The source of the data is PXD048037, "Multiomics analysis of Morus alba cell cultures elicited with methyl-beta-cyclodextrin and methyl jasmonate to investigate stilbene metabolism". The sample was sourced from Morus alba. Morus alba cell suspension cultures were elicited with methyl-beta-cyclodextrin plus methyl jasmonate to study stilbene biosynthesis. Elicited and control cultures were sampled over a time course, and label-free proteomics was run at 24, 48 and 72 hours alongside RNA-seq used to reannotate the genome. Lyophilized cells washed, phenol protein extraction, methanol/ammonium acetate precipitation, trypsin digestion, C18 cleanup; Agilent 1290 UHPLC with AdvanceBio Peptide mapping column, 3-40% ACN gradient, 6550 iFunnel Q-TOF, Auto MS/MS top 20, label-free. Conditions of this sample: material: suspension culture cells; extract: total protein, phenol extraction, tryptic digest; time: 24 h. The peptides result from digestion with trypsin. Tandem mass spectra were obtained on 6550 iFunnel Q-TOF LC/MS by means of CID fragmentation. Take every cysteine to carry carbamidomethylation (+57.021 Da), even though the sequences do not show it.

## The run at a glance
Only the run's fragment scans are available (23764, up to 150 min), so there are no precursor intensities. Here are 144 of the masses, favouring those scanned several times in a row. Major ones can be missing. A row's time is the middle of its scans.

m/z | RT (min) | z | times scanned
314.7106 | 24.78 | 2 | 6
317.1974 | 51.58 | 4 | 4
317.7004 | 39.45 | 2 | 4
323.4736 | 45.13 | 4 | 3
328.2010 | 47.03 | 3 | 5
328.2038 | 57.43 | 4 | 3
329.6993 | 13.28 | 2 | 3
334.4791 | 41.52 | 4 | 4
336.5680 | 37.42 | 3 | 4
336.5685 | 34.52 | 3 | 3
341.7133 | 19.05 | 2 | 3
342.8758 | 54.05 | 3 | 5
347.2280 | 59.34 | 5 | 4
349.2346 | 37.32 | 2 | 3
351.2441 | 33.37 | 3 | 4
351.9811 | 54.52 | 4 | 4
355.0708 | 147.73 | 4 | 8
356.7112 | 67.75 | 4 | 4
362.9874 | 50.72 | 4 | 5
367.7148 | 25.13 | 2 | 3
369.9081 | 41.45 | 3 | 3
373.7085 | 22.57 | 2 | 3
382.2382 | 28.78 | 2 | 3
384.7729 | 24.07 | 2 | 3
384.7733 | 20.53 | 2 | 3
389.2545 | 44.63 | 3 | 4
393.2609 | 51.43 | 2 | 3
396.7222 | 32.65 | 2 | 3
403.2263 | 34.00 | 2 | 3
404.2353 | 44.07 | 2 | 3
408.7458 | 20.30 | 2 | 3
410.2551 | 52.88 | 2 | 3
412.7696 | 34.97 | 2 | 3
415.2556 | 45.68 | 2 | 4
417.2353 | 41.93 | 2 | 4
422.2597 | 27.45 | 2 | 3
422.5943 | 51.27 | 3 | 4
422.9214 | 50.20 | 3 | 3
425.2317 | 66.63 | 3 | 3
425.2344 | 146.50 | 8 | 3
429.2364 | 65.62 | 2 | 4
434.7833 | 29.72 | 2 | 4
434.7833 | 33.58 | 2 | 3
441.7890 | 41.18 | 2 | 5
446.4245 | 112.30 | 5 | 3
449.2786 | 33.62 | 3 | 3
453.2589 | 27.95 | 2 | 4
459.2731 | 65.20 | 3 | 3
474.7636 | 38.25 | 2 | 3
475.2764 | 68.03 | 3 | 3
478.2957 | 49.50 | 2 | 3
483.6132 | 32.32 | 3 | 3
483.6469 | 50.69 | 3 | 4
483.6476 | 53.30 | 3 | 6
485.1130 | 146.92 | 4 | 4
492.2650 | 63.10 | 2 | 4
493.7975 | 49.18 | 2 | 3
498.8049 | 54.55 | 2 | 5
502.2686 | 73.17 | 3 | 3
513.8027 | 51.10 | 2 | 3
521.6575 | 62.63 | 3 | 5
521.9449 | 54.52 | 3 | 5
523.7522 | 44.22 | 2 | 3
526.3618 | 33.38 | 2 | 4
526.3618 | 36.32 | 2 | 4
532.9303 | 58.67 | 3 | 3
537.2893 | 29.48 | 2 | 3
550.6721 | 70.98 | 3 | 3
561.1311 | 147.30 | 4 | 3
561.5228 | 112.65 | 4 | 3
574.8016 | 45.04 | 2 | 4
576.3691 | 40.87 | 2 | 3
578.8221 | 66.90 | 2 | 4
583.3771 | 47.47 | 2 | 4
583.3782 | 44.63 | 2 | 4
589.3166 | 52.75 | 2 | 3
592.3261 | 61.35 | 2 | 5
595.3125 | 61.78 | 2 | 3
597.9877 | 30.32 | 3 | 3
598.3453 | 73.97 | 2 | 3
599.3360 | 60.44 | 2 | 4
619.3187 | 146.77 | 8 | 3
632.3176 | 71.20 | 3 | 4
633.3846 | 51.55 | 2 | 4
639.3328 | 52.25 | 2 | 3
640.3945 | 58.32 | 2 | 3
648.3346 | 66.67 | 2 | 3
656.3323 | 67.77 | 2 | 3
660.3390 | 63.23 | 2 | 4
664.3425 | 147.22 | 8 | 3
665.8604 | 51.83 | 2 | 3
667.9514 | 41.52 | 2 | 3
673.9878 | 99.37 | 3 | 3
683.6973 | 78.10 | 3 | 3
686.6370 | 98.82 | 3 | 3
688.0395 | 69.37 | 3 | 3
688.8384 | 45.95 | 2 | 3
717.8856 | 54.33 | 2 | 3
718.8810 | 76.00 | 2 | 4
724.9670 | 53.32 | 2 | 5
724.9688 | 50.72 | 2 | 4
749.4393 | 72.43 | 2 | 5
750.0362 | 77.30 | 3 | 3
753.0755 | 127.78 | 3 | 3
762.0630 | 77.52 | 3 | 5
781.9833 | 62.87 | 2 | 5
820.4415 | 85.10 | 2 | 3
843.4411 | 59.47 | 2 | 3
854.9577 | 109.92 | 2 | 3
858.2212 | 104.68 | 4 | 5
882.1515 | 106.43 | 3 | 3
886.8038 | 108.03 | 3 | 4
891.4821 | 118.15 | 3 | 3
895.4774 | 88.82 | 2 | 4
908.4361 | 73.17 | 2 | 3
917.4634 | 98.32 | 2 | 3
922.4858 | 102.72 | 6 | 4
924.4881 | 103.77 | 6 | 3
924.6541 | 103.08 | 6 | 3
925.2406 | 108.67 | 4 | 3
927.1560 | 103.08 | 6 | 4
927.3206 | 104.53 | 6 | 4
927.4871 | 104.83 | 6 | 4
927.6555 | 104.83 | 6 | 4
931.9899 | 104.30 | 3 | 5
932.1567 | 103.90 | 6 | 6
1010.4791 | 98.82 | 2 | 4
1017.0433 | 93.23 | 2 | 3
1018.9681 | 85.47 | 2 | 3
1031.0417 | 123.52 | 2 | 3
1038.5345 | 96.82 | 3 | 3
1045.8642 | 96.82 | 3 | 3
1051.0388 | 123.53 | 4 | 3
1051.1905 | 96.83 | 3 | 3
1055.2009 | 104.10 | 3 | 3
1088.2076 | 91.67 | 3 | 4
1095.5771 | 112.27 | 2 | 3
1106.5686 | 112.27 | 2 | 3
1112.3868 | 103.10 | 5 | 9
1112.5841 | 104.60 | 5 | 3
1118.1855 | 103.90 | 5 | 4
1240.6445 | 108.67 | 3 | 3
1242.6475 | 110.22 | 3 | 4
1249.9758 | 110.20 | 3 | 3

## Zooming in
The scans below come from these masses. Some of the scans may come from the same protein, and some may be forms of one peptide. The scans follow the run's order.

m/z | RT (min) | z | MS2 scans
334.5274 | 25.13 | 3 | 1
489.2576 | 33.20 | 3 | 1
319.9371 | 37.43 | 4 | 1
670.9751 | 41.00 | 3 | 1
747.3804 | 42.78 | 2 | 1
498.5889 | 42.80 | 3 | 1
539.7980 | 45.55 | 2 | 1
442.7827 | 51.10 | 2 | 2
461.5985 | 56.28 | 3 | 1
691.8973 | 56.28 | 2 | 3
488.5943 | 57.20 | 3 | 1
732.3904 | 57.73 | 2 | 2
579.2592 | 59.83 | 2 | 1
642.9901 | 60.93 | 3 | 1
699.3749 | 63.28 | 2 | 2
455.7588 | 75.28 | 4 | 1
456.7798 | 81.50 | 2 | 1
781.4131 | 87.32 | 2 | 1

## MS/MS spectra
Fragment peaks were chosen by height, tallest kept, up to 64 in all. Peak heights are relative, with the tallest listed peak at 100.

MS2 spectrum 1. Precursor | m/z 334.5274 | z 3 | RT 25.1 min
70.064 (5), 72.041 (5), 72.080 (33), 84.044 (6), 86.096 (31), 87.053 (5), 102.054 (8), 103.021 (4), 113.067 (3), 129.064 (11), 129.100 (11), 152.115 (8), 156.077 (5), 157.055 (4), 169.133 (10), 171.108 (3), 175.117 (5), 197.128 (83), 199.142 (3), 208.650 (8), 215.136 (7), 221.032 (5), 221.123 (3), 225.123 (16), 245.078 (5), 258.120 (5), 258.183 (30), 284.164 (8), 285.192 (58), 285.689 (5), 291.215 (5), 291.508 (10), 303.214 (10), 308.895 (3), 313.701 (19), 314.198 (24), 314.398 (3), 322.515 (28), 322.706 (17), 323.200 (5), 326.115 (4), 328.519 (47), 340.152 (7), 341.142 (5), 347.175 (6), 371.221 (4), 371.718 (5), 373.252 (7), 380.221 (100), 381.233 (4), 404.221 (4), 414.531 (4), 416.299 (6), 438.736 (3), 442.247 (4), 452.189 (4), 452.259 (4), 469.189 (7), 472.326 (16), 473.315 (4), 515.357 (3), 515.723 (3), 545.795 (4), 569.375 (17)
Ranking:
- EIDEVIKR - confident, 99%
Source protein: aldehyde dehydrogenase (NAD(+)) (L484_014994, W9RMT5, Morus notabilis)
Peak assignments: 72.080 immonium V; 84.044 immonium E-H2O; 86.096 immonium L/I; 102.054 a(1)+; 175.117 y(1)+; 208.650 y(3)++; 215.136 a(2)+; 225.123 b(2)-H2O+; 258.183 y(4)++; 291.508 y(7)+++; 303.214 y(2)+; 313.701 y(5)-H2O++; 314.198 y(5)-NH3++; 322.706 y(5)++; 328.519 precursor-H2O+++; 340.152 b(3)-H2O+; 371.221 y(6)-H2O++; 380.221 y(6)++; 416.299 y(3)+; 469.189 b(4)-H2O+; 515.357 y(4)+

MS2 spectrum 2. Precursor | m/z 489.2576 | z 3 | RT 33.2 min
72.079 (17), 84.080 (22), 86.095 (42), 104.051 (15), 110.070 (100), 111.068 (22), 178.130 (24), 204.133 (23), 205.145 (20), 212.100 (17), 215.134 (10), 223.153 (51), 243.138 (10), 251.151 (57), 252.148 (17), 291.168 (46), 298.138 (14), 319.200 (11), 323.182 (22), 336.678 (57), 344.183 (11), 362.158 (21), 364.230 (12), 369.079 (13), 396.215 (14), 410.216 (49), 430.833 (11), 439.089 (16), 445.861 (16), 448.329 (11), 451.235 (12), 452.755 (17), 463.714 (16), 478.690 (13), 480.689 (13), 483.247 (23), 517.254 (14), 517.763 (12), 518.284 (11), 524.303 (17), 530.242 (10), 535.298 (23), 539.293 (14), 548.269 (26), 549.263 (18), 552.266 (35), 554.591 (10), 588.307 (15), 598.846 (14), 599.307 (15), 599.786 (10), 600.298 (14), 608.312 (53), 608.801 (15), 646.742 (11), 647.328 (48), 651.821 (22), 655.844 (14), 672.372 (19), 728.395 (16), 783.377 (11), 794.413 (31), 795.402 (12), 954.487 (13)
Ranking:
- HLINGHFVDAASGK - confident, 99%
Source protein: aldehyde dehydrogenase (NAD(+)) (L484_014994, W9RMT5, Morus notabilis)
Peak assignments: 72.079 immonium V; 84.080 immonium K-NH3; 86.095 immonium L/I; 110.070 immonium H; 204.133 y(2)+; 223.153 a(2)+; 251.151 b(2)+; 291.168 y(3)+; 336.678 b(6)++; 364.230 b(3)+; 410.216 b(7)++; 451.235 b(8)-NH3++; 483.247 precursor-H2O+++; 535.298 b(5)+; 548.269 y(6)+; 588.307 b(11)++; 599.307 y(12)-H2O++; 599.786 y(12)-NH3++; 608.312 y(12)++; 647.328 y(7)+; 651.821 b(13)-NH3++; 655.844 y(13)-H2O++; 794.413 y(8)+

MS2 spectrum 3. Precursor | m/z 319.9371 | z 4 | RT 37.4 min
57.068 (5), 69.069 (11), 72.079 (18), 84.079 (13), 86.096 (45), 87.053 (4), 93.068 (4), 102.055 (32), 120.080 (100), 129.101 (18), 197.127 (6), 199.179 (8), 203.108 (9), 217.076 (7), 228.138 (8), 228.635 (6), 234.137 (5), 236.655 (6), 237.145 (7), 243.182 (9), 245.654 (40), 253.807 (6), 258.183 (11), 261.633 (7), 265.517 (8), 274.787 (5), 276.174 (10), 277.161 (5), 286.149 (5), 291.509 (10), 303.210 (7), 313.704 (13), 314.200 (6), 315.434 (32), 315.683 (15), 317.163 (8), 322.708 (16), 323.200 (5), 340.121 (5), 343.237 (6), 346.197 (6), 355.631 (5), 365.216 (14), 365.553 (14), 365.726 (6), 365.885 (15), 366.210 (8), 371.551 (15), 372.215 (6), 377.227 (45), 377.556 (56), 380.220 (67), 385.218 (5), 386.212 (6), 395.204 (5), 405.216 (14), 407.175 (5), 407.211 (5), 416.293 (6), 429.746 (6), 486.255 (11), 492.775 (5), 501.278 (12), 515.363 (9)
Against scan 1, this peptide measures about 275.16 Da heavier. Shared peaks include scan 1's y(2)+, y(3)+, y(4)+, y(4)++, y(5)++, y(6)++ and y(7)+++.
Ranking:
- FKEIDEVIKR - confident, 99%
Source protein: aldehyde dehydrogenase (NAD(+)) (L484_014994, W9RMT5, Morus notabilis)
Peak assignments: 72.079 immonium V; 84.079 immonium K-NH3; 86.096 immonium L/I; 102.055 immonium E; 120.080 immonium F; 203.108 b(3)++; 258.183 y(4)++; 276.174 b(2)+; 291.509 y(7)+++; 303.210 y(2)+; 313.704 y(5)-H2O++; 314.200 y(5)-NH3++; 315.434 precursor-H2O++++; 315.683 precursor-NH3++++; 317.163 b(5)++; 322.708 y(5)++; 377.227 y(9)+++; 380.220 y(6)++; 405.216 b(3)+; 416.293 y(3)+; 486.255 internal-KEID; 492.775 y(8)-NH3++; 501.278 y(8)++; 515.363 y(4)+

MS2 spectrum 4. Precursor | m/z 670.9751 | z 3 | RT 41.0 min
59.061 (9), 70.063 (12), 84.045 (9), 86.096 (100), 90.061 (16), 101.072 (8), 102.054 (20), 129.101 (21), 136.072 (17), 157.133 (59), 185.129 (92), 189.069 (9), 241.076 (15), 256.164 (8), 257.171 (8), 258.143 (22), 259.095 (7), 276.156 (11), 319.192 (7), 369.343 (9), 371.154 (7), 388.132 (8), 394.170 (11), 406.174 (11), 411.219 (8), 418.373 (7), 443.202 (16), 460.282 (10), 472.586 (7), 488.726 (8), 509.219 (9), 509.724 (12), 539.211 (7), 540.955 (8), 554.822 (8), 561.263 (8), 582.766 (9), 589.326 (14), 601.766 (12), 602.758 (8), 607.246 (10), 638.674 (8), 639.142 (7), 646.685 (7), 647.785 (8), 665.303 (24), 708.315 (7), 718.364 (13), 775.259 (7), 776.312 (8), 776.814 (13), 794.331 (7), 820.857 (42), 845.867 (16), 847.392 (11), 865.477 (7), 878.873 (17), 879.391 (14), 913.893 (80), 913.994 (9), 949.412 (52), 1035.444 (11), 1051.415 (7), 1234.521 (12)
Ranking:
- LAADDKYEEEEEEALEK - confident, 99%
Source protein: Chalcone-flavonone isomerase family protein (CHI3, A0A0M4KLL4, Morus alba)
Peak assignments: 84.045 immonium E-H2O; 86.096 immonium L/I; 102.054 immonium E; 129.101 y(1)-H2O+; 157.133 a(2)+; 185.129 b(2)+; 256.164 b(3)+; 258.143 y(2)-H2O+; 276.156 y(2)+; 388.132 internal-EEE; 460.282 y(4)+; 488.726 y(8)++; 509.724 b(9)-NH3++; 582.766 b(10)++; 589.326 y(5)+; 665.303 precursor-NH3+++; 718.364 y(6)+; 776.312 b(13)++; 776.814 b(13)++ iso1; 820.857 y(13)++; 847.392 y(7)+; 913.893 y(15)++; 949.412 y(16)++; 1035.444 b(9)+; 1234.521 y(10)+

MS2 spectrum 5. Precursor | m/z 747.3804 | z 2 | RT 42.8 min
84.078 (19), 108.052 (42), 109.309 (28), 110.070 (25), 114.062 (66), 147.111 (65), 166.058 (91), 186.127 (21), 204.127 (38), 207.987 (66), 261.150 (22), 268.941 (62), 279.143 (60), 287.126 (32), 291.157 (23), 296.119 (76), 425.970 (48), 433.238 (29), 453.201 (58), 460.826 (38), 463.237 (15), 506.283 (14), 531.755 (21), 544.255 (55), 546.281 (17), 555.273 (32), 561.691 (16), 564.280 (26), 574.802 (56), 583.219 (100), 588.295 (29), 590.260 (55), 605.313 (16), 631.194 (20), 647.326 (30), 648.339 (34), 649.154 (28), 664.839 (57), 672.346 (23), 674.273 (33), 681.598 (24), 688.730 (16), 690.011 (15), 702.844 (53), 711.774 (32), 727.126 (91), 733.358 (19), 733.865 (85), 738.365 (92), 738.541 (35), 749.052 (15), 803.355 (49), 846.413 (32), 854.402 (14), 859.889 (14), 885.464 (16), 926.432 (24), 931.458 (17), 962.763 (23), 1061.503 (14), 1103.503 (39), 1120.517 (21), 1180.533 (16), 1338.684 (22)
Ranking:
- (fo)-HLINGHFVDAASGK - possible, 40%
Source protein: aldehyde dehydrogenase (NAD(+)) (L484_014994, W9RMT5, Morus notabilis), if the peptide is right
Peak assignments: 84.078 immonium K-NH3; 110.070 immonium H; 147.111 y(1)+; 166.058 b(1)+; 279.143 b(2)+; 291.157 y(3)+; 433.238 y(5)+; 647.326 y(7)+; 664.839 y(13)++; 738.365 precursor-H2O++; 931.458 y(9)+; 1061.503 b(9)+

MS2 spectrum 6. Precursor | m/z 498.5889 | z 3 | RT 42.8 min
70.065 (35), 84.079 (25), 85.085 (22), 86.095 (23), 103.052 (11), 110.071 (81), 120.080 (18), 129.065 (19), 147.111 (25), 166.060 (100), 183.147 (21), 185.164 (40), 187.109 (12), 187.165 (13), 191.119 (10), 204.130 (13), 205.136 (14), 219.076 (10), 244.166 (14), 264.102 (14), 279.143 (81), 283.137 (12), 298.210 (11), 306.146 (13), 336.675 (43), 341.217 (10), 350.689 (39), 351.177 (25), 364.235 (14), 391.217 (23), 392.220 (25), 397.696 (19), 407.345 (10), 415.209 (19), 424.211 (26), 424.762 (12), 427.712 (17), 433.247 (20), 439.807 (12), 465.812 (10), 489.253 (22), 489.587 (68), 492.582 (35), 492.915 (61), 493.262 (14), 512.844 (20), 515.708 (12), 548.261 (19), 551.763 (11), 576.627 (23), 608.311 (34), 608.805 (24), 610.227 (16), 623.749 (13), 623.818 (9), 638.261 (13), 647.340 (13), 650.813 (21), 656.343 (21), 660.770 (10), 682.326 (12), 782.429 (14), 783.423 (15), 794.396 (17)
Relative to scan 2, this peptide measures about 27.99 Da heavier. Shared peaks include scan 2's y(2)+, y(6)+, y(7)+, y(8)+ and y(12)++. Moved by the same mass, divided by the ion's charge: scan 2's b(2)+ to 279.143, b(3)+ to 392.220, b(7)++ to 424.211.
Ranking:
- (fo)-HLINGHFVDAASGK - probable, 85%
Source protein: aldehyde dehydrogenase (NAD(+)) (L484_014994, W9RMT5, Morus notabilis)
Peak assignments: 84.079 immonium K-NH3; 86.095 immonium L/I; 110.071 immonium H; 120.080 immonium F; 147.111 y(1)+; 166.060 b(1)+; 187.109 y(2)-NH3+; 204.130 y(2)+; 279.143 b(2)+; 341.217 internal-LIN; 364.235 a(3)+; 392.220 b(3)+; 397.696 y(8)++; 415.209 b(7)-H2O++; 424.211 b(7)++; 492.582 precursor-H2O+++; 492.915 precursor-NH3+++; 548.261 y(6)+; 551.763 y(11)++; 608.311 y(12)++; 647.340 y(7)+; 656.343 y(13)-NH3++; 682.326 b(6)-H2O+; 794.396 y(8)+

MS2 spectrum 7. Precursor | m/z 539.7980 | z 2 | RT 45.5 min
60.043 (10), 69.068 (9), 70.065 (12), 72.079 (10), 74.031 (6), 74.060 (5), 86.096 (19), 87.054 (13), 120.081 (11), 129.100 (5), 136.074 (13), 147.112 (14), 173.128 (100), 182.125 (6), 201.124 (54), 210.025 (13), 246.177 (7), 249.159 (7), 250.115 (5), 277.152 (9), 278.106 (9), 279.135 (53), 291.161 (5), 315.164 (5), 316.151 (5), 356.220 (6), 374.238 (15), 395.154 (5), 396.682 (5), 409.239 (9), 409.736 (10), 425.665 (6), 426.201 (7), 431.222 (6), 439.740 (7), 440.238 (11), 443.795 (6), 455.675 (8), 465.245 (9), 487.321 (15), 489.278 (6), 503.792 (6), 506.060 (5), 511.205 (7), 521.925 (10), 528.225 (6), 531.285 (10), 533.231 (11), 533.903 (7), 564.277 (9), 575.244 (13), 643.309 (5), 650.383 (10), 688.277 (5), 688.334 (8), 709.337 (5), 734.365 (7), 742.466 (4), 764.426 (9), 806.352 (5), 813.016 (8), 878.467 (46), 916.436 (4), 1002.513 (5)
Ranking:
- SLNNYLQVK - confident, 99%
Source protein: aldehyde dehydrogenase (NAD(+)) (L484_014994, W9RMT5, Morus notabilis)
Peak assignments: 72.079 immonium V; 86.096 immonium L/I; 87.054 immonium N; 129.100 y(1)-H2O+; 136.074 immonium Y; 147.112 y(1)+; 173.128 a(2)+; 201.124 b(2)+; 246.177 y(2)+; 249.159 internal-YL-CO; 277.152 internal-YL; 315.164 b(3)+; 374.238 y(3)+; 431.222 y(7)-NH3++; 439.740 y(7)++; 487.321 y(4)+; 531.285 precursor-NH3++; 575.244 b(5)-NH3+; 650.383 y(5)+; 688.334 b(6)-NH3+; 764.426 y(6)+; 878.467 y(7)+

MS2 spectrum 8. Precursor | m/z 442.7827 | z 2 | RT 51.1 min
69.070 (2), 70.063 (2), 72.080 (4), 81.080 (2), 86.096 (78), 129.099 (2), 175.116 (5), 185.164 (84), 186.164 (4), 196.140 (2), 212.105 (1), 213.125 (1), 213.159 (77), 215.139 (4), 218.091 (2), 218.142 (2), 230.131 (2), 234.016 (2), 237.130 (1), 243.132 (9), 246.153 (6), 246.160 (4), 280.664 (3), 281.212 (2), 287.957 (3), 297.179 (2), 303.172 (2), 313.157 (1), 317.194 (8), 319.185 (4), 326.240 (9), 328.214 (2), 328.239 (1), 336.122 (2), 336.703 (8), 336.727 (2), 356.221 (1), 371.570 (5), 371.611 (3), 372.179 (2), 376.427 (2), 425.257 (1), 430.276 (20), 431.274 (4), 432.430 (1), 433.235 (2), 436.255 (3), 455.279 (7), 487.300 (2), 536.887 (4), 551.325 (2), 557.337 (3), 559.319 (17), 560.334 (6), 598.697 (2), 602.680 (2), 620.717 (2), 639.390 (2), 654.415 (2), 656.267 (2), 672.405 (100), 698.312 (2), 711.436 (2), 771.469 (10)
Ranking:
- IVLELAAR - confident, 99%
Source protein: aldehyde dehydrogenase (NAD(+)) (L484_014994, W9RMT5, Morus notabilis)
Peak assignments: 72.080 immonium V; 86.096 immonium L/I; 175.116 y(1)+; 185.164 a(2)+; 213.159 b(2)+; 215.139 internal-LE-CO; 243.132 internal-LE; 246.153 y(2)+; 317.194 y(3)+; 326.240 b(3)+; 336.703 y(6)++; 430.276 y(4)+; 455.279 b(4)+; 559.319 y(5)+; 672.405 y(6)+; 771.469 y(7)+

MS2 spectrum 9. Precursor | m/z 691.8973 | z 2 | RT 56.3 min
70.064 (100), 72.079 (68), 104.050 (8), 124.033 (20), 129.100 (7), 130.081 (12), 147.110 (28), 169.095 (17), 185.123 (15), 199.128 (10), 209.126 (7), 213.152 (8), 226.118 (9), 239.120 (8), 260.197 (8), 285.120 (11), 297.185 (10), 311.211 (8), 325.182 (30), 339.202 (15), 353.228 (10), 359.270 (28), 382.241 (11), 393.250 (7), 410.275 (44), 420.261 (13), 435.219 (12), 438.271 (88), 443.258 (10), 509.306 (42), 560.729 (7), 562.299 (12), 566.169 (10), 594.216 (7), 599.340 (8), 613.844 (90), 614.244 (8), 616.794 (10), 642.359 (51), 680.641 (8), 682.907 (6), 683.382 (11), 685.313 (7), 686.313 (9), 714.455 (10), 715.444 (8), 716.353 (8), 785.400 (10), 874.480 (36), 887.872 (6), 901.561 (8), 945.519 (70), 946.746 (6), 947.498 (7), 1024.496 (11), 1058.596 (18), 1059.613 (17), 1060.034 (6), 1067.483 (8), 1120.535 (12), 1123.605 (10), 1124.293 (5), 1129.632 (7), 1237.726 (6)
Ranking:
- VGPALACGNAIVIK - confident, 99%
Source protein: aldehyde dehydrogenase (NAD(+)) (L484_014994, W9RMT5, Morus notabilis)
Peak assignments: 70.064 immonium P; 72.079 immonium V; 129.100 a(2)+; 226.118 internal-GPA; 260.197 y(2)+; 325.182 b(4)+; 339.202 internal-GPAL; 359.270 y(3)+; 410.275 a(5)+; 420.261 b(5)-H2O+; 438.271 b(5)+; 509.306 b(6)+; 613.844 y(12)++; 642.359 y(13)++; 683.382 precursor-NH3++; 714.455 y(7)+; 874.480 y(8)+; 945.519 y(9)+; 1058.596 y(10)+; 1123.605 b(12)+; 1129.632 y(11)+

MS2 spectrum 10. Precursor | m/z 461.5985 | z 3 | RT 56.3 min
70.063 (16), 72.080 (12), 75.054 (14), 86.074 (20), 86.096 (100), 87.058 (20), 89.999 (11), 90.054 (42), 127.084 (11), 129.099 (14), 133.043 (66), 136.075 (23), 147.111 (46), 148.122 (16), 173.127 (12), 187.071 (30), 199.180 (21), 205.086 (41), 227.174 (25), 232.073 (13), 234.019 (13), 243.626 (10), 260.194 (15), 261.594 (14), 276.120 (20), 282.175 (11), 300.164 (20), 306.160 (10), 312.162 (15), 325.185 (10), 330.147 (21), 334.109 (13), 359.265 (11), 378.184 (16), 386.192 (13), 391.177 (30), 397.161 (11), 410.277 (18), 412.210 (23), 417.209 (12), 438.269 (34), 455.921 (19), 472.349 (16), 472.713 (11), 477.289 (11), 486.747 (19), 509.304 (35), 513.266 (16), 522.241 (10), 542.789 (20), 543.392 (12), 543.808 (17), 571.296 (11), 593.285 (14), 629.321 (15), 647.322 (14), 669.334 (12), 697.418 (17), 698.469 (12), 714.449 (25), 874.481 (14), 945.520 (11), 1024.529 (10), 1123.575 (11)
Same neutral mass as scan 9, in a different charge state and at about the same time. The peaks in common include that scan's b(4)+, b(5)+, b(6)+, y(2)+, y(3)+, y(7)+, y(8)+ and y(9)+.
Ranking:
- VGPALACGNAIVIK - confident, 99%
Source protein: aldehyde dehydrogenase (NAD(+)) (L484_014994, W9RMT5, Morus notabilis)
Peak assignments: 70.063 immonium P; 72.080 immonium V; 86.096 immonium L/I; 133.043 immonium C(cam); 147.111 y(1)+; 260.194 y(2)+; 325.185 b(4)+; 359.265 y(3)+; 410.277 a(5)+; 438.269 b(5)+; 455.921 precursor-NH3+++; 472.349 y(4)+; 509.304 b(6)+; 543.392 y(5)+; 669.334 b(7)+; 697.418 y(7)-NH3+; 714.449 y(7)+; 874.481 y(8)+; 945.520 y(9)+; 1024.529 b(11)+; 1123.575 b(12)+

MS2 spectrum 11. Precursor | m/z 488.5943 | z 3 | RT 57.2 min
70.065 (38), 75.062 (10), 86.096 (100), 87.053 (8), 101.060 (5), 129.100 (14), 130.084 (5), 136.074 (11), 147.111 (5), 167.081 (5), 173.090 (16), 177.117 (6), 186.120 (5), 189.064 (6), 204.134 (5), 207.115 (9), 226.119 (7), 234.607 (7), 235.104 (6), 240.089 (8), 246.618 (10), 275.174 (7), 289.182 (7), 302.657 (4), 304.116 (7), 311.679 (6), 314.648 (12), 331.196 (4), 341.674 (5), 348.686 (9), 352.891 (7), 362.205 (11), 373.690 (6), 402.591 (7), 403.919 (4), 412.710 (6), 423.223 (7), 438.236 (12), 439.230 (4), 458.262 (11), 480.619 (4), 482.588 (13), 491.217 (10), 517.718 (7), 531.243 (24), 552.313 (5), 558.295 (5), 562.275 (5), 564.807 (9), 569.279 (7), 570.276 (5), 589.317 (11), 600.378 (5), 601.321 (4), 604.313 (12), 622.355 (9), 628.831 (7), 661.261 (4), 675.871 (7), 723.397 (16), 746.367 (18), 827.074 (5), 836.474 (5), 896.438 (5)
Ranking:
- TAEQTPLTALYAGK - confident, 99%
Source protein: aldehyde dehydrogenase (NAD(+)) (L484_014994, W9RMT5, Morus notabilis)
Peak assignments: 70.065 immonium P; 86.096 immonium L/I; 130.084 y(1)-NH3+; 136.074 immonium Y; 147.111 y(1)+; 173.090 b(2)+; 204.134 y(2)+; 275.174 y(3)+; 311.679 y(6)++; 362.205 y(7)++; 438.236 y(4)+; 458.262 y(9)-H2O++; 482.588 precursor-H2O+++; 531.243 b(5)+; 622.355 y(6)+; 723.397 y(7)+; 836.474 y(8)+; 896.438 b(9)-NH3+

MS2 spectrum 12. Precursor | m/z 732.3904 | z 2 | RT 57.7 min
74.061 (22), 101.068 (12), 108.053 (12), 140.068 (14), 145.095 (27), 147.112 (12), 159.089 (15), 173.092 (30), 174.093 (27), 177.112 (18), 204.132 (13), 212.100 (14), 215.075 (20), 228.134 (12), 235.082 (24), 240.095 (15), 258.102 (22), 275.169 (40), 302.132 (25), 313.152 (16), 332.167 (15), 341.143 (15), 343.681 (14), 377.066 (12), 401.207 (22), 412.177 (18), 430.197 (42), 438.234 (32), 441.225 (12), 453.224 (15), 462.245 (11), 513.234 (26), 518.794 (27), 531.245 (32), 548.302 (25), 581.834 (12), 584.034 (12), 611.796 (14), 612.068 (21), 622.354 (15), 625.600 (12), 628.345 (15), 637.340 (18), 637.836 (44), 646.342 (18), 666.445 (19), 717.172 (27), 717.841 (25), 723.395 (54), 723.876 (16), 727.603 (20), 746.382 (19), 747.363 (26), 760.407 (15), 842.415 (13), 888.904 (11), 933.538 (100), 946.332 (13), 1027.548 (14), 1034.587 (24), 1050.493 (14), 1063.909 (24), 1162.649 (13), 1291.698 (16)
The same neutral mass as scan 11, at another charge. Shared peaks include scan 11's b(2)+, b(5)+, y(1)+, y(2)+, y(3)+, y(4)+, y(6)+ and y(7)+.
Ranking:
- TAEQTPLTALYAGK - confident, 99%
Source protein: aldehyde dehydrogenase (NAD(+)) (L484_014994, W9RMT5, Morus notabilis)
Peak assignments: 74.061 a(1)+; 145.095 a(2)+; 147.112 y(1)+; 173.092 b(2)+; 204.132 y(2)+; 275.169 y(3)+; 302.132 b(3)+; 412.177 b(4)-H2O+; 430.197 b(4)+; 438.234 y(4)+; 513.234 b(5)-H2O+; 531.245 b(5)+; 581.834 y(11)++; 622.354 y(6)+; 637.340 y(12)-H2O++; 637.836 y(12)-NH3++; 646.342 y(12)++; 723.395 y(7)+; 723.876 precursor-NH3++; 842.415 b(8)+; 933.538 y(9)+; 1034.587 y(10)+; 1162.649 y(11)+; 1291.698 y(12)+

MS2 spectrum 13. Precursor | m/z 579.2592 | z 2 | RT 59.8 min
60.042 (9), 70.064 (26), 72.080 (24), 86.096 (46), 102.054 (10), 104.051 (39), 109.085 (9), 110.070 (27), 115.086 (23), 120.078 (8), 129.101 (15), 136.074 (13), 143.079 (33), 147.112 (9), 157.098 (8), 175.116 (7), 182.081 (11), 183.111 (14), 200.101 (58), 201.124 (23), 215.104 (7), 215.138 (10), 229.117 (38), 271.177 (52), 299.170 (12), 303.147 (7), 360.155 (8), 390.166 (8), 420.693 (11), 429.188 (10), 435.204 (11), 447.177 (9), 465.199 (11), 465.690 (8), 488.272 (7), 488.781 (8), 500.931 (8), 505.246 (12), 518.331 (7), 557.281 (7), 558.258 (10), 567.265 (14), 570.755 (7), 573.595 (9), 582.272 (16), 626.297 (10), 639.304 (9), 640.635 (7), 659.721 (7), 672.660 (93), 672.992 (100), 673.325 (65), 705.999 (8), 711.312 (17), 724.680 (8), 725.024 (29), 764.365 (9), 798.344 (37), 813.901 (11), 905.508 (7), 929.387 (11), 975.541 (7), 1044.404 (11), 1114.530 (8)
Ranking:
- LDMSEFMER - probable, 90%
Source protein: Chaperone protein ClpC (L484_005193, W9RJJ7, Morus notabilis)
Peak assignments: 86.096 immonium L/I; 102.054 immonium E; 104.051 immonium M; 120.078 immonium F; 175.116 y(1)+; 201.124 a(2)+; 229.117 b(2)+; 360.155 b(3)+; 429.188 b(4)-H2O+; 435.204 y(3)+; 465.199 y(7)++; 582.272 y(4)+; 711.312 y(5)+; 798.344 y(6)+; 929.387 y(7)+; 1044.404 y(8)+

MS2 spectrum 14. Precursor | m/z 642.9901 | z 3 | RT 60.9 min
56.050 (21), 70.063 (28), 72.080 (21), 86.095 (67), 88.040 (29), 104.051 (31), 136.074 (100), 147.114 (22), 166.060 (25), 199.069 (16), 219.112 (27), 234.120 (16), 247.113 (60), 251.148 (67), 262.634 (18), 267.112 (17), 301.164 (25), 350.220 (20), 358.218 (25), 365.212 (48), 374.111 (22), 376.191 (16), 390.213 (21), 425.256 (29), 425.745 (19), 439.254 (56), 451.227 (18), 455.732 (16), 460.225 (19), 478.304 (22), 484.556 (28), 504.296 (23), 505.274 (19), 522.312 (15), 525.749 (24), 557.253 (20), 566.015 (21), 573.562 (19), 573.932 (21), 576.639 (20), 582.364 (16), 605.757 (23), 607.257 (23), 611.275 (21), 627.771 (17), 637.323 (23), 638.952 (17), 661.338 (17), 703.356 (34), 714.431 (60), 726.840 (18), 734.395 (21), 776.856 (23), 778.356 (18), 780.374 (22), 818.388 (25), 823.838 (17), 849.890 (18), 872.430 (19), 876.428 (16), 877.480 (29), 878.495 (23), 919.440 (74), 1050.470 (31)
Ranking:
- IHVPGPLYMTDEEAAGVK - confident, 99%
Source protein: Agmatine deiminase (L484_005320, W9R8W8, Morus notabilis)
Peak assignments: 70.063 immonium P; 72.080 immonium V; 86.095 immonium L/I; 88.040 immonium D; 104.051 immonium M; 136.074 immonium Y; 147.114 y(1)+; 251.148 b(2)+; 350.220 b(3)+; 439.254 b(8)++; 460.225 y(9)++; 504.296 b(5)+; 525.749 y(10)++; 637.323 precursor-NH3+++; 703.356 y(7)+; 714.431 b(7)+; 780.374 y(15)-H2O++; 818.388 y(8)+; 877.480 b(8)+; 919.440 y(9)+; 1050.470 y(10)+

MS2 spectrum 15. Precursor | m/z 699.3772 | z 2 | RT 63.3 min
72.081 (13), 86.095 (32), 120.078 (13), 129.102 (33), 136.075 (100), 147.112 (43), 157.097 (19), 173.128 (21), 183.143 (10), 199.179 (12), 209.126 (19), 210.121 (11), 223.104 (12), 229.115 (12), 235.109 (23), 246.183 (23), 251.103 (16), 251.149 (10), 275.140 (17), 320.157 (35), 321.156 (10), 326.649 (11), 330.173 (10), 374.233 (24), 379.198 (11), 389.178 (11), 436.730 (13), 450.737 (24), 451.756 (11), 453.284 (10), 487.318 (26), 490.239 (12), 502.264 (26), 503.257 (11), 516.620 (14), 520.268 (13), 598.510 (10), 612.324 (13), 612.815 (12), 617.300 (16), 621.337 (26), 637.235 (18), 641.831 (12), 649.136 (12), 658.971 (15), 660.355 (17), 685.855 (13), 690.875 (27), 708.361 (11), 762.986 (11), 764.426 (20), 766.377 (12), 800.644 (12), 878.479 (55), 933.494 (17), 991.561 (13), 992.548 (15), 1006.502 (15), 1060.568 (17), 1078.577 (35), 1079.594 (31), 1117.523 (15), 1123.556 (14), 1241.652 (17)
Against scan 7, this peptide measures about 319.16 Da heavier. The peaks in common include that scan's y(1)+, y(2)+, y(3)+, y(4)+, y(6)+ and y(7)+.
Ranking:
- GVYSLNNYLQVK - confident, 99%
Source protein: aldehyde dehydrogenase (NAD(+)) (L484_014994, W9RMT5, Morus notabilis)
Peak assignments: 72.081 immonium V; 86.095 immonium L/I; 129.102 a(2)+; 136.075 immonium Y; 147.112 y(1)+; 157.097 b(2)+; 246.183 y(2)+; 251.103 internal-YS; 320.157 b(3)+; 374.233 y(3)+; 389.178 b(4)-H2O+; 487.318 y(4)+; 502.264 b(5)-H2O+; 520.268 b(5)+; 612.324 y(10)-H2O++; 612.815 y(10)-NH3++; 617.300 b(6)-NH3+; 621.337 y(10)++; 690.875 precursor-NH3++; 764.426 y(6)+; 878.479 y(7)+; 991.561 y(8)+; 1006.502 b(9)-H2O+; 1060.568 y(9)-H2O+; 1078.577 y(9)+; 1241.652 y(10)+

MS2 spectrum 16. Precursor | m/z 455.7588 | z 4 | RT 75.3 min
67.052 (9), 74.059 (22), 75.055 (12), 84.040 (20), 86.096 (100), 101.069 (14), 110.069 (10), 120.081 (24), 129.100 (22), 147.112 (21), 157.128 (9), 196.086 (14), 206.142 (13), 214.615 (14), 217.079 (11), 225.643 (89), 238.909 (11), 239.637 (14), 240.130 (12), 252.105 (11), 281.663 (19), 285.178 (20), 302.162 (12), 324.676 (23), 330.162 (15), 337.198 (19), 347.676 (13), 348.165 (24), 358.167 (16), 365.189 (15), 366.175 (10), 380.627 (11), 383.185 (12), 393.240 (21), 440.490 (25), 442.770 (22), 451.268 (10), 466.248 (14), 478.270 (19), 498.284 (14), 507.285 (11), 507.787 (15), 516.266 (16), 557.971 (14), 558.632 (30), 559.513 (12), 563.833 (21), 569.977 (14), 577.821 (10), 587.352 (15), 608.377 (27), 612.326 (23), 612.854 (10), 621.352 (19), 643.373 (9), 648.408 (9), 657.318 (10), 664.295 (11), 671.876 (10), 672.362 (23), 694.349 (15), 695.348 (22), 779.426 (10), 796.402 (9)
Ranking:
- LGHGITDIEVHFLQIK - confident, 99%
Source protein: Chalcone-flavonone isomerase family protein (CHI3, A0A0M4KLL4, Morus alba)
Peak assignments: 74.059 y(1)++; 86.096 immonium L/I; 101.069 immonium Q; 110.069 immonium H; 120.081 immonium F; 129.100 y(1)-H2O+; 147.112 y(1)+; 239.637 b(5)++; 330.162 internal-ITD; 337.198 a(4)+; 347.676 b(7)++; 348.165 internal-EVH-H2O; 365.189 b(4)+; 366.175 internal-EVH; 393.240 y(6)++; 442.770 y(7)++; 478.270 b(5)+; 498.284 y(8)-H2O++; 507.285 y(8)++; 558.632 b(15)+++; 563.833 y(9)++; 621.352 y(10)++; 648.408 y(5)+; 671.876 y(11)++; 694.349 b(7)+

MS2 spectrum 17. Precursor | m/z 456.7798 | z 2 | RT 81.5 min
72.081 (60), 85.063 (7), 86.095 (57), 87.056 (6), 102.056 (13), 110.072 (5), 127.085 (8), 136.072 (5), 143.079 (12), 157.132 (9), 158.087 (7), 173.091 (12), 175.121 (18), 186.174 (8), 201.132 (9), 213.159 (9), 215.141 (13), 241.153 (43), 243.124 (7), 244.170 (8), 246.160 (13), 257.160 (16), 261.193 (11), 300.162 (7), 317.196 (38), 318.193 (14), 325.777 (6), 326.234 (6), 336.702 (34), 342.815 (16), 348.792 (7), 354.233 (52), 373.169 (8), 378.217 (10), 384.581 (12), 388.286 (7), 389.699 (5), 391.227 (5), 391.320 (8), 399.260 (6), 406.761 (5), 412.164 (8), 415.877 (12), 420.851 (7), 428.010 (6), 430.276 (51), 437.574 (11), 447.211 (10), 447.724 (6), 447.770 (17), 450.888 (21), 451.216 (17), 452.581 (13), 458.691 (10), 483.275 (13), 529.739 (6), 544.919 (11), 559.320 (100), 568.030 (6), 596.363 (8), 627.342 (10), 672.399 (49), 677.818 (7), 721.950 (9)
Relative to scan 8, this peptide measures about 27.99 Da heavier. The peaks in common include that scan's y(1)+, y(2)+, y(3)+, y(4)+, y(5)+, y(6)+ and y(6)++. Moved by the same mass: that scan's b(2)+ to 241.153, b(3)+ to 354.233, b(4)+ to 483.275.
Ranking:
- (fo)-IVLELAAR - probable, 90%
Source protein: aldehyde dehydrogenase (NAD(+)) (L484_014994, W9RMT5, Morus notabilis)
Peak assignments: 72.081 immonium V; 86.095 immonium L/I; 102.056 immonium E; 175.121 y(1)+; 213.159 a(2)+; 241.153 b(2)+; 246.160 y(2)+; 300.162 y(3)-NH3+; 317.196 y(3)+; 336.702 y(6)++; 354.233 b(3)+; 430.276 y(4)+; 447.770 precursor-H2O++; 483.275 b(4)+; 559.320 y(5)+; 596.363 b(5)+; 672.399 y(6)+

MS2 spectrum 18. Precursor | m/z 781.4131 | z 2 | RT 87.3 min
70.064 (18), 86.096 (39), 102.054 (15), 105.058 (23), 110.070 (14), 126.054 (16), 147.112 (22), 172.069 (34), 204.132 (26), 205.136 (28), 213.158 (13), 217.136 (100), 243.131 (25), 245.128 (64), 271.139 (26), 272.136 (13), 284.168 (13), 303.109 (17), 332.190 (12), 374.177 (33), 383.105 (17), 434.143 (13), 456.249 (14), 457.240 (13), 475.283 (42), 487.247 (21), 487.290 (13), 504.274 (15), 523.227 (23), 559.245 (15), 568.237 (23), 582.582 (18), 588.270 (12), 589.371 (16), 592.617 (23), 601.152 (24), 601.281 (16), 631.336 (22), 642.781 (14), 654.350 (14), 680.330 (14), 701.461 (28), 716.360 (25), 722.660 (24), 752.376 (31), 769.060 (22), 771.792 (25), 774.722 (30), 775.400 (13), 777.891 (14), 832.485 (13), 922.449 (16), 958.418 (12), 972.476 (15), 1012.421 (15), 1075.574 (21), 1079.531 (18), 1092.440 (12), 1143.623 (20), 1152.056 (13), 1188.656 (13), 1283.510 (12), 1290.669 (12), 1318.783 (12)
Ranking:
- MIELNEMIISQLK - probable, 90%
Source protein: Putative protease Do-like 14 (L484_006670, W9RQ48, Morus notabilis)
Peak assignments: 86.096 immonium L/I; 102.054 immonium E; 147.112 y(1)+; 217.136 a(2)+; 245.128 b(2)+; 374.177 b(3)+; 475.283 y(4)+; 487.247 b(4)+; 701.461 y(6)+; 832.485 y(7)+; 1075.574 y(9)+; 1188.656 y(10)+

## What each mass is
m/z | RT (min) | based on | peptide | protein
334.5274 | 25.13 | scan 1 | EIDEVIKR | aldehyde dehydrogenase (NAD(+)) (W9RMT5)
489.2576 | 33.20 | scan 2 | HLINGHFVDAASGK | aldehyde dehydrogenase (NAD(+)) (W9RMT5)
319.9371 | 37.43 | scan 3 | FKEIDEVIKR | aldehyde dehydrogenase (NAD(+)) (W9RMT5)
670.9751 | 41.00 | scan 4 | LAADDKYEEEEEEALEK | CHI3
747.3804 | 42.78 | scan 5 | (fo)-HLINGHFVDAASGK (only a guess) | aldehyde dehydrogenase (NAD(+)) (W9RMT5), if the peptide is right
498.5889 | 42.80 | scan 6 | (fo)-HLINGHFVDAASGK | aldehyde dehydrogenase (NAD(+)) (W9RMT5)
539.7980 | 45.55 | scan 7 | SLNNYLQVK | aldehyde dehydrogenase (NAD(+)) (W9RMT5)
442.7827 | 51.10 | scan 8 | IVLELAAR | aldehyde dehydrogenase (NAD(+)) (W9RMT5)
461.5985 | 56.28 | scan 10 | VGPALACGNAIVIK | aldehyde dehydrogenase (NAD(+)) (W9RMT5)
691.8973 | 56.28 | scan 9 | VGPALACGNAIVIK | aldehyde dehydrogenase (NAD(+)) (W9RMT5)
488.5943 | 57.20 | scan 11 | TAEQTPLTALYAGK | aldehyde dehydrogenase (NAD(+)) (W9RMT5)
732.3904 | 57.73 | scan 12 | TAEQTPLTALYAGK | aldehyde dehydrogenase (NAD(+)) (W9RMT5)
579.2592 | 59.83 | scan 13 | LDMSEFMER | Chaperone protein ClpC (W9RJJ7)
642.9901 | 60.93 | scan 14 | IHVPGPLYMTDEEAAGVK | Agmatine deiminase (W9R8W8)
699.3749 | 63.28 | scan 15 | GVYSLNNYLQVK | aldehyde dehydrogenase (NAD(+)) (W9RMT5)
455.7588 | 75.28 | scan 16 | LGHGITDIEVHFLQIK | CHI3
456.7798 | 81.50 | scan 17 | (fo)-IVLELAAR | aldehyde dehydrogenase (NAD(+)) (W9RMT5)
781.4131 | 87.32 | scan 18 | MIELNEMIISQLK | Putative protease Do-like 14 (W9RQ48)

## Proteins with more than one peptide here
- Scans 1, 2, 3, 6, 7, 8, 9, 10, 11, 12, 15 and 17: 8 peptides of aldehyde dehydrogenase (NAD(+)) (L484_014994, W9RMT5, Morus notabilis). These scans cover residues 68-81, 224-251, 297-304, 455-464 and 523-534 of its 546 residues. Scan 5 may belong here too.
- Scans 4 and 16: 2 peptides of Chalcone-flavonone isomerase family protein (CHI3, A0A0M4KLL4, Morus alba). These scans cover residues 26-41 and 112-128 of its 208 residues.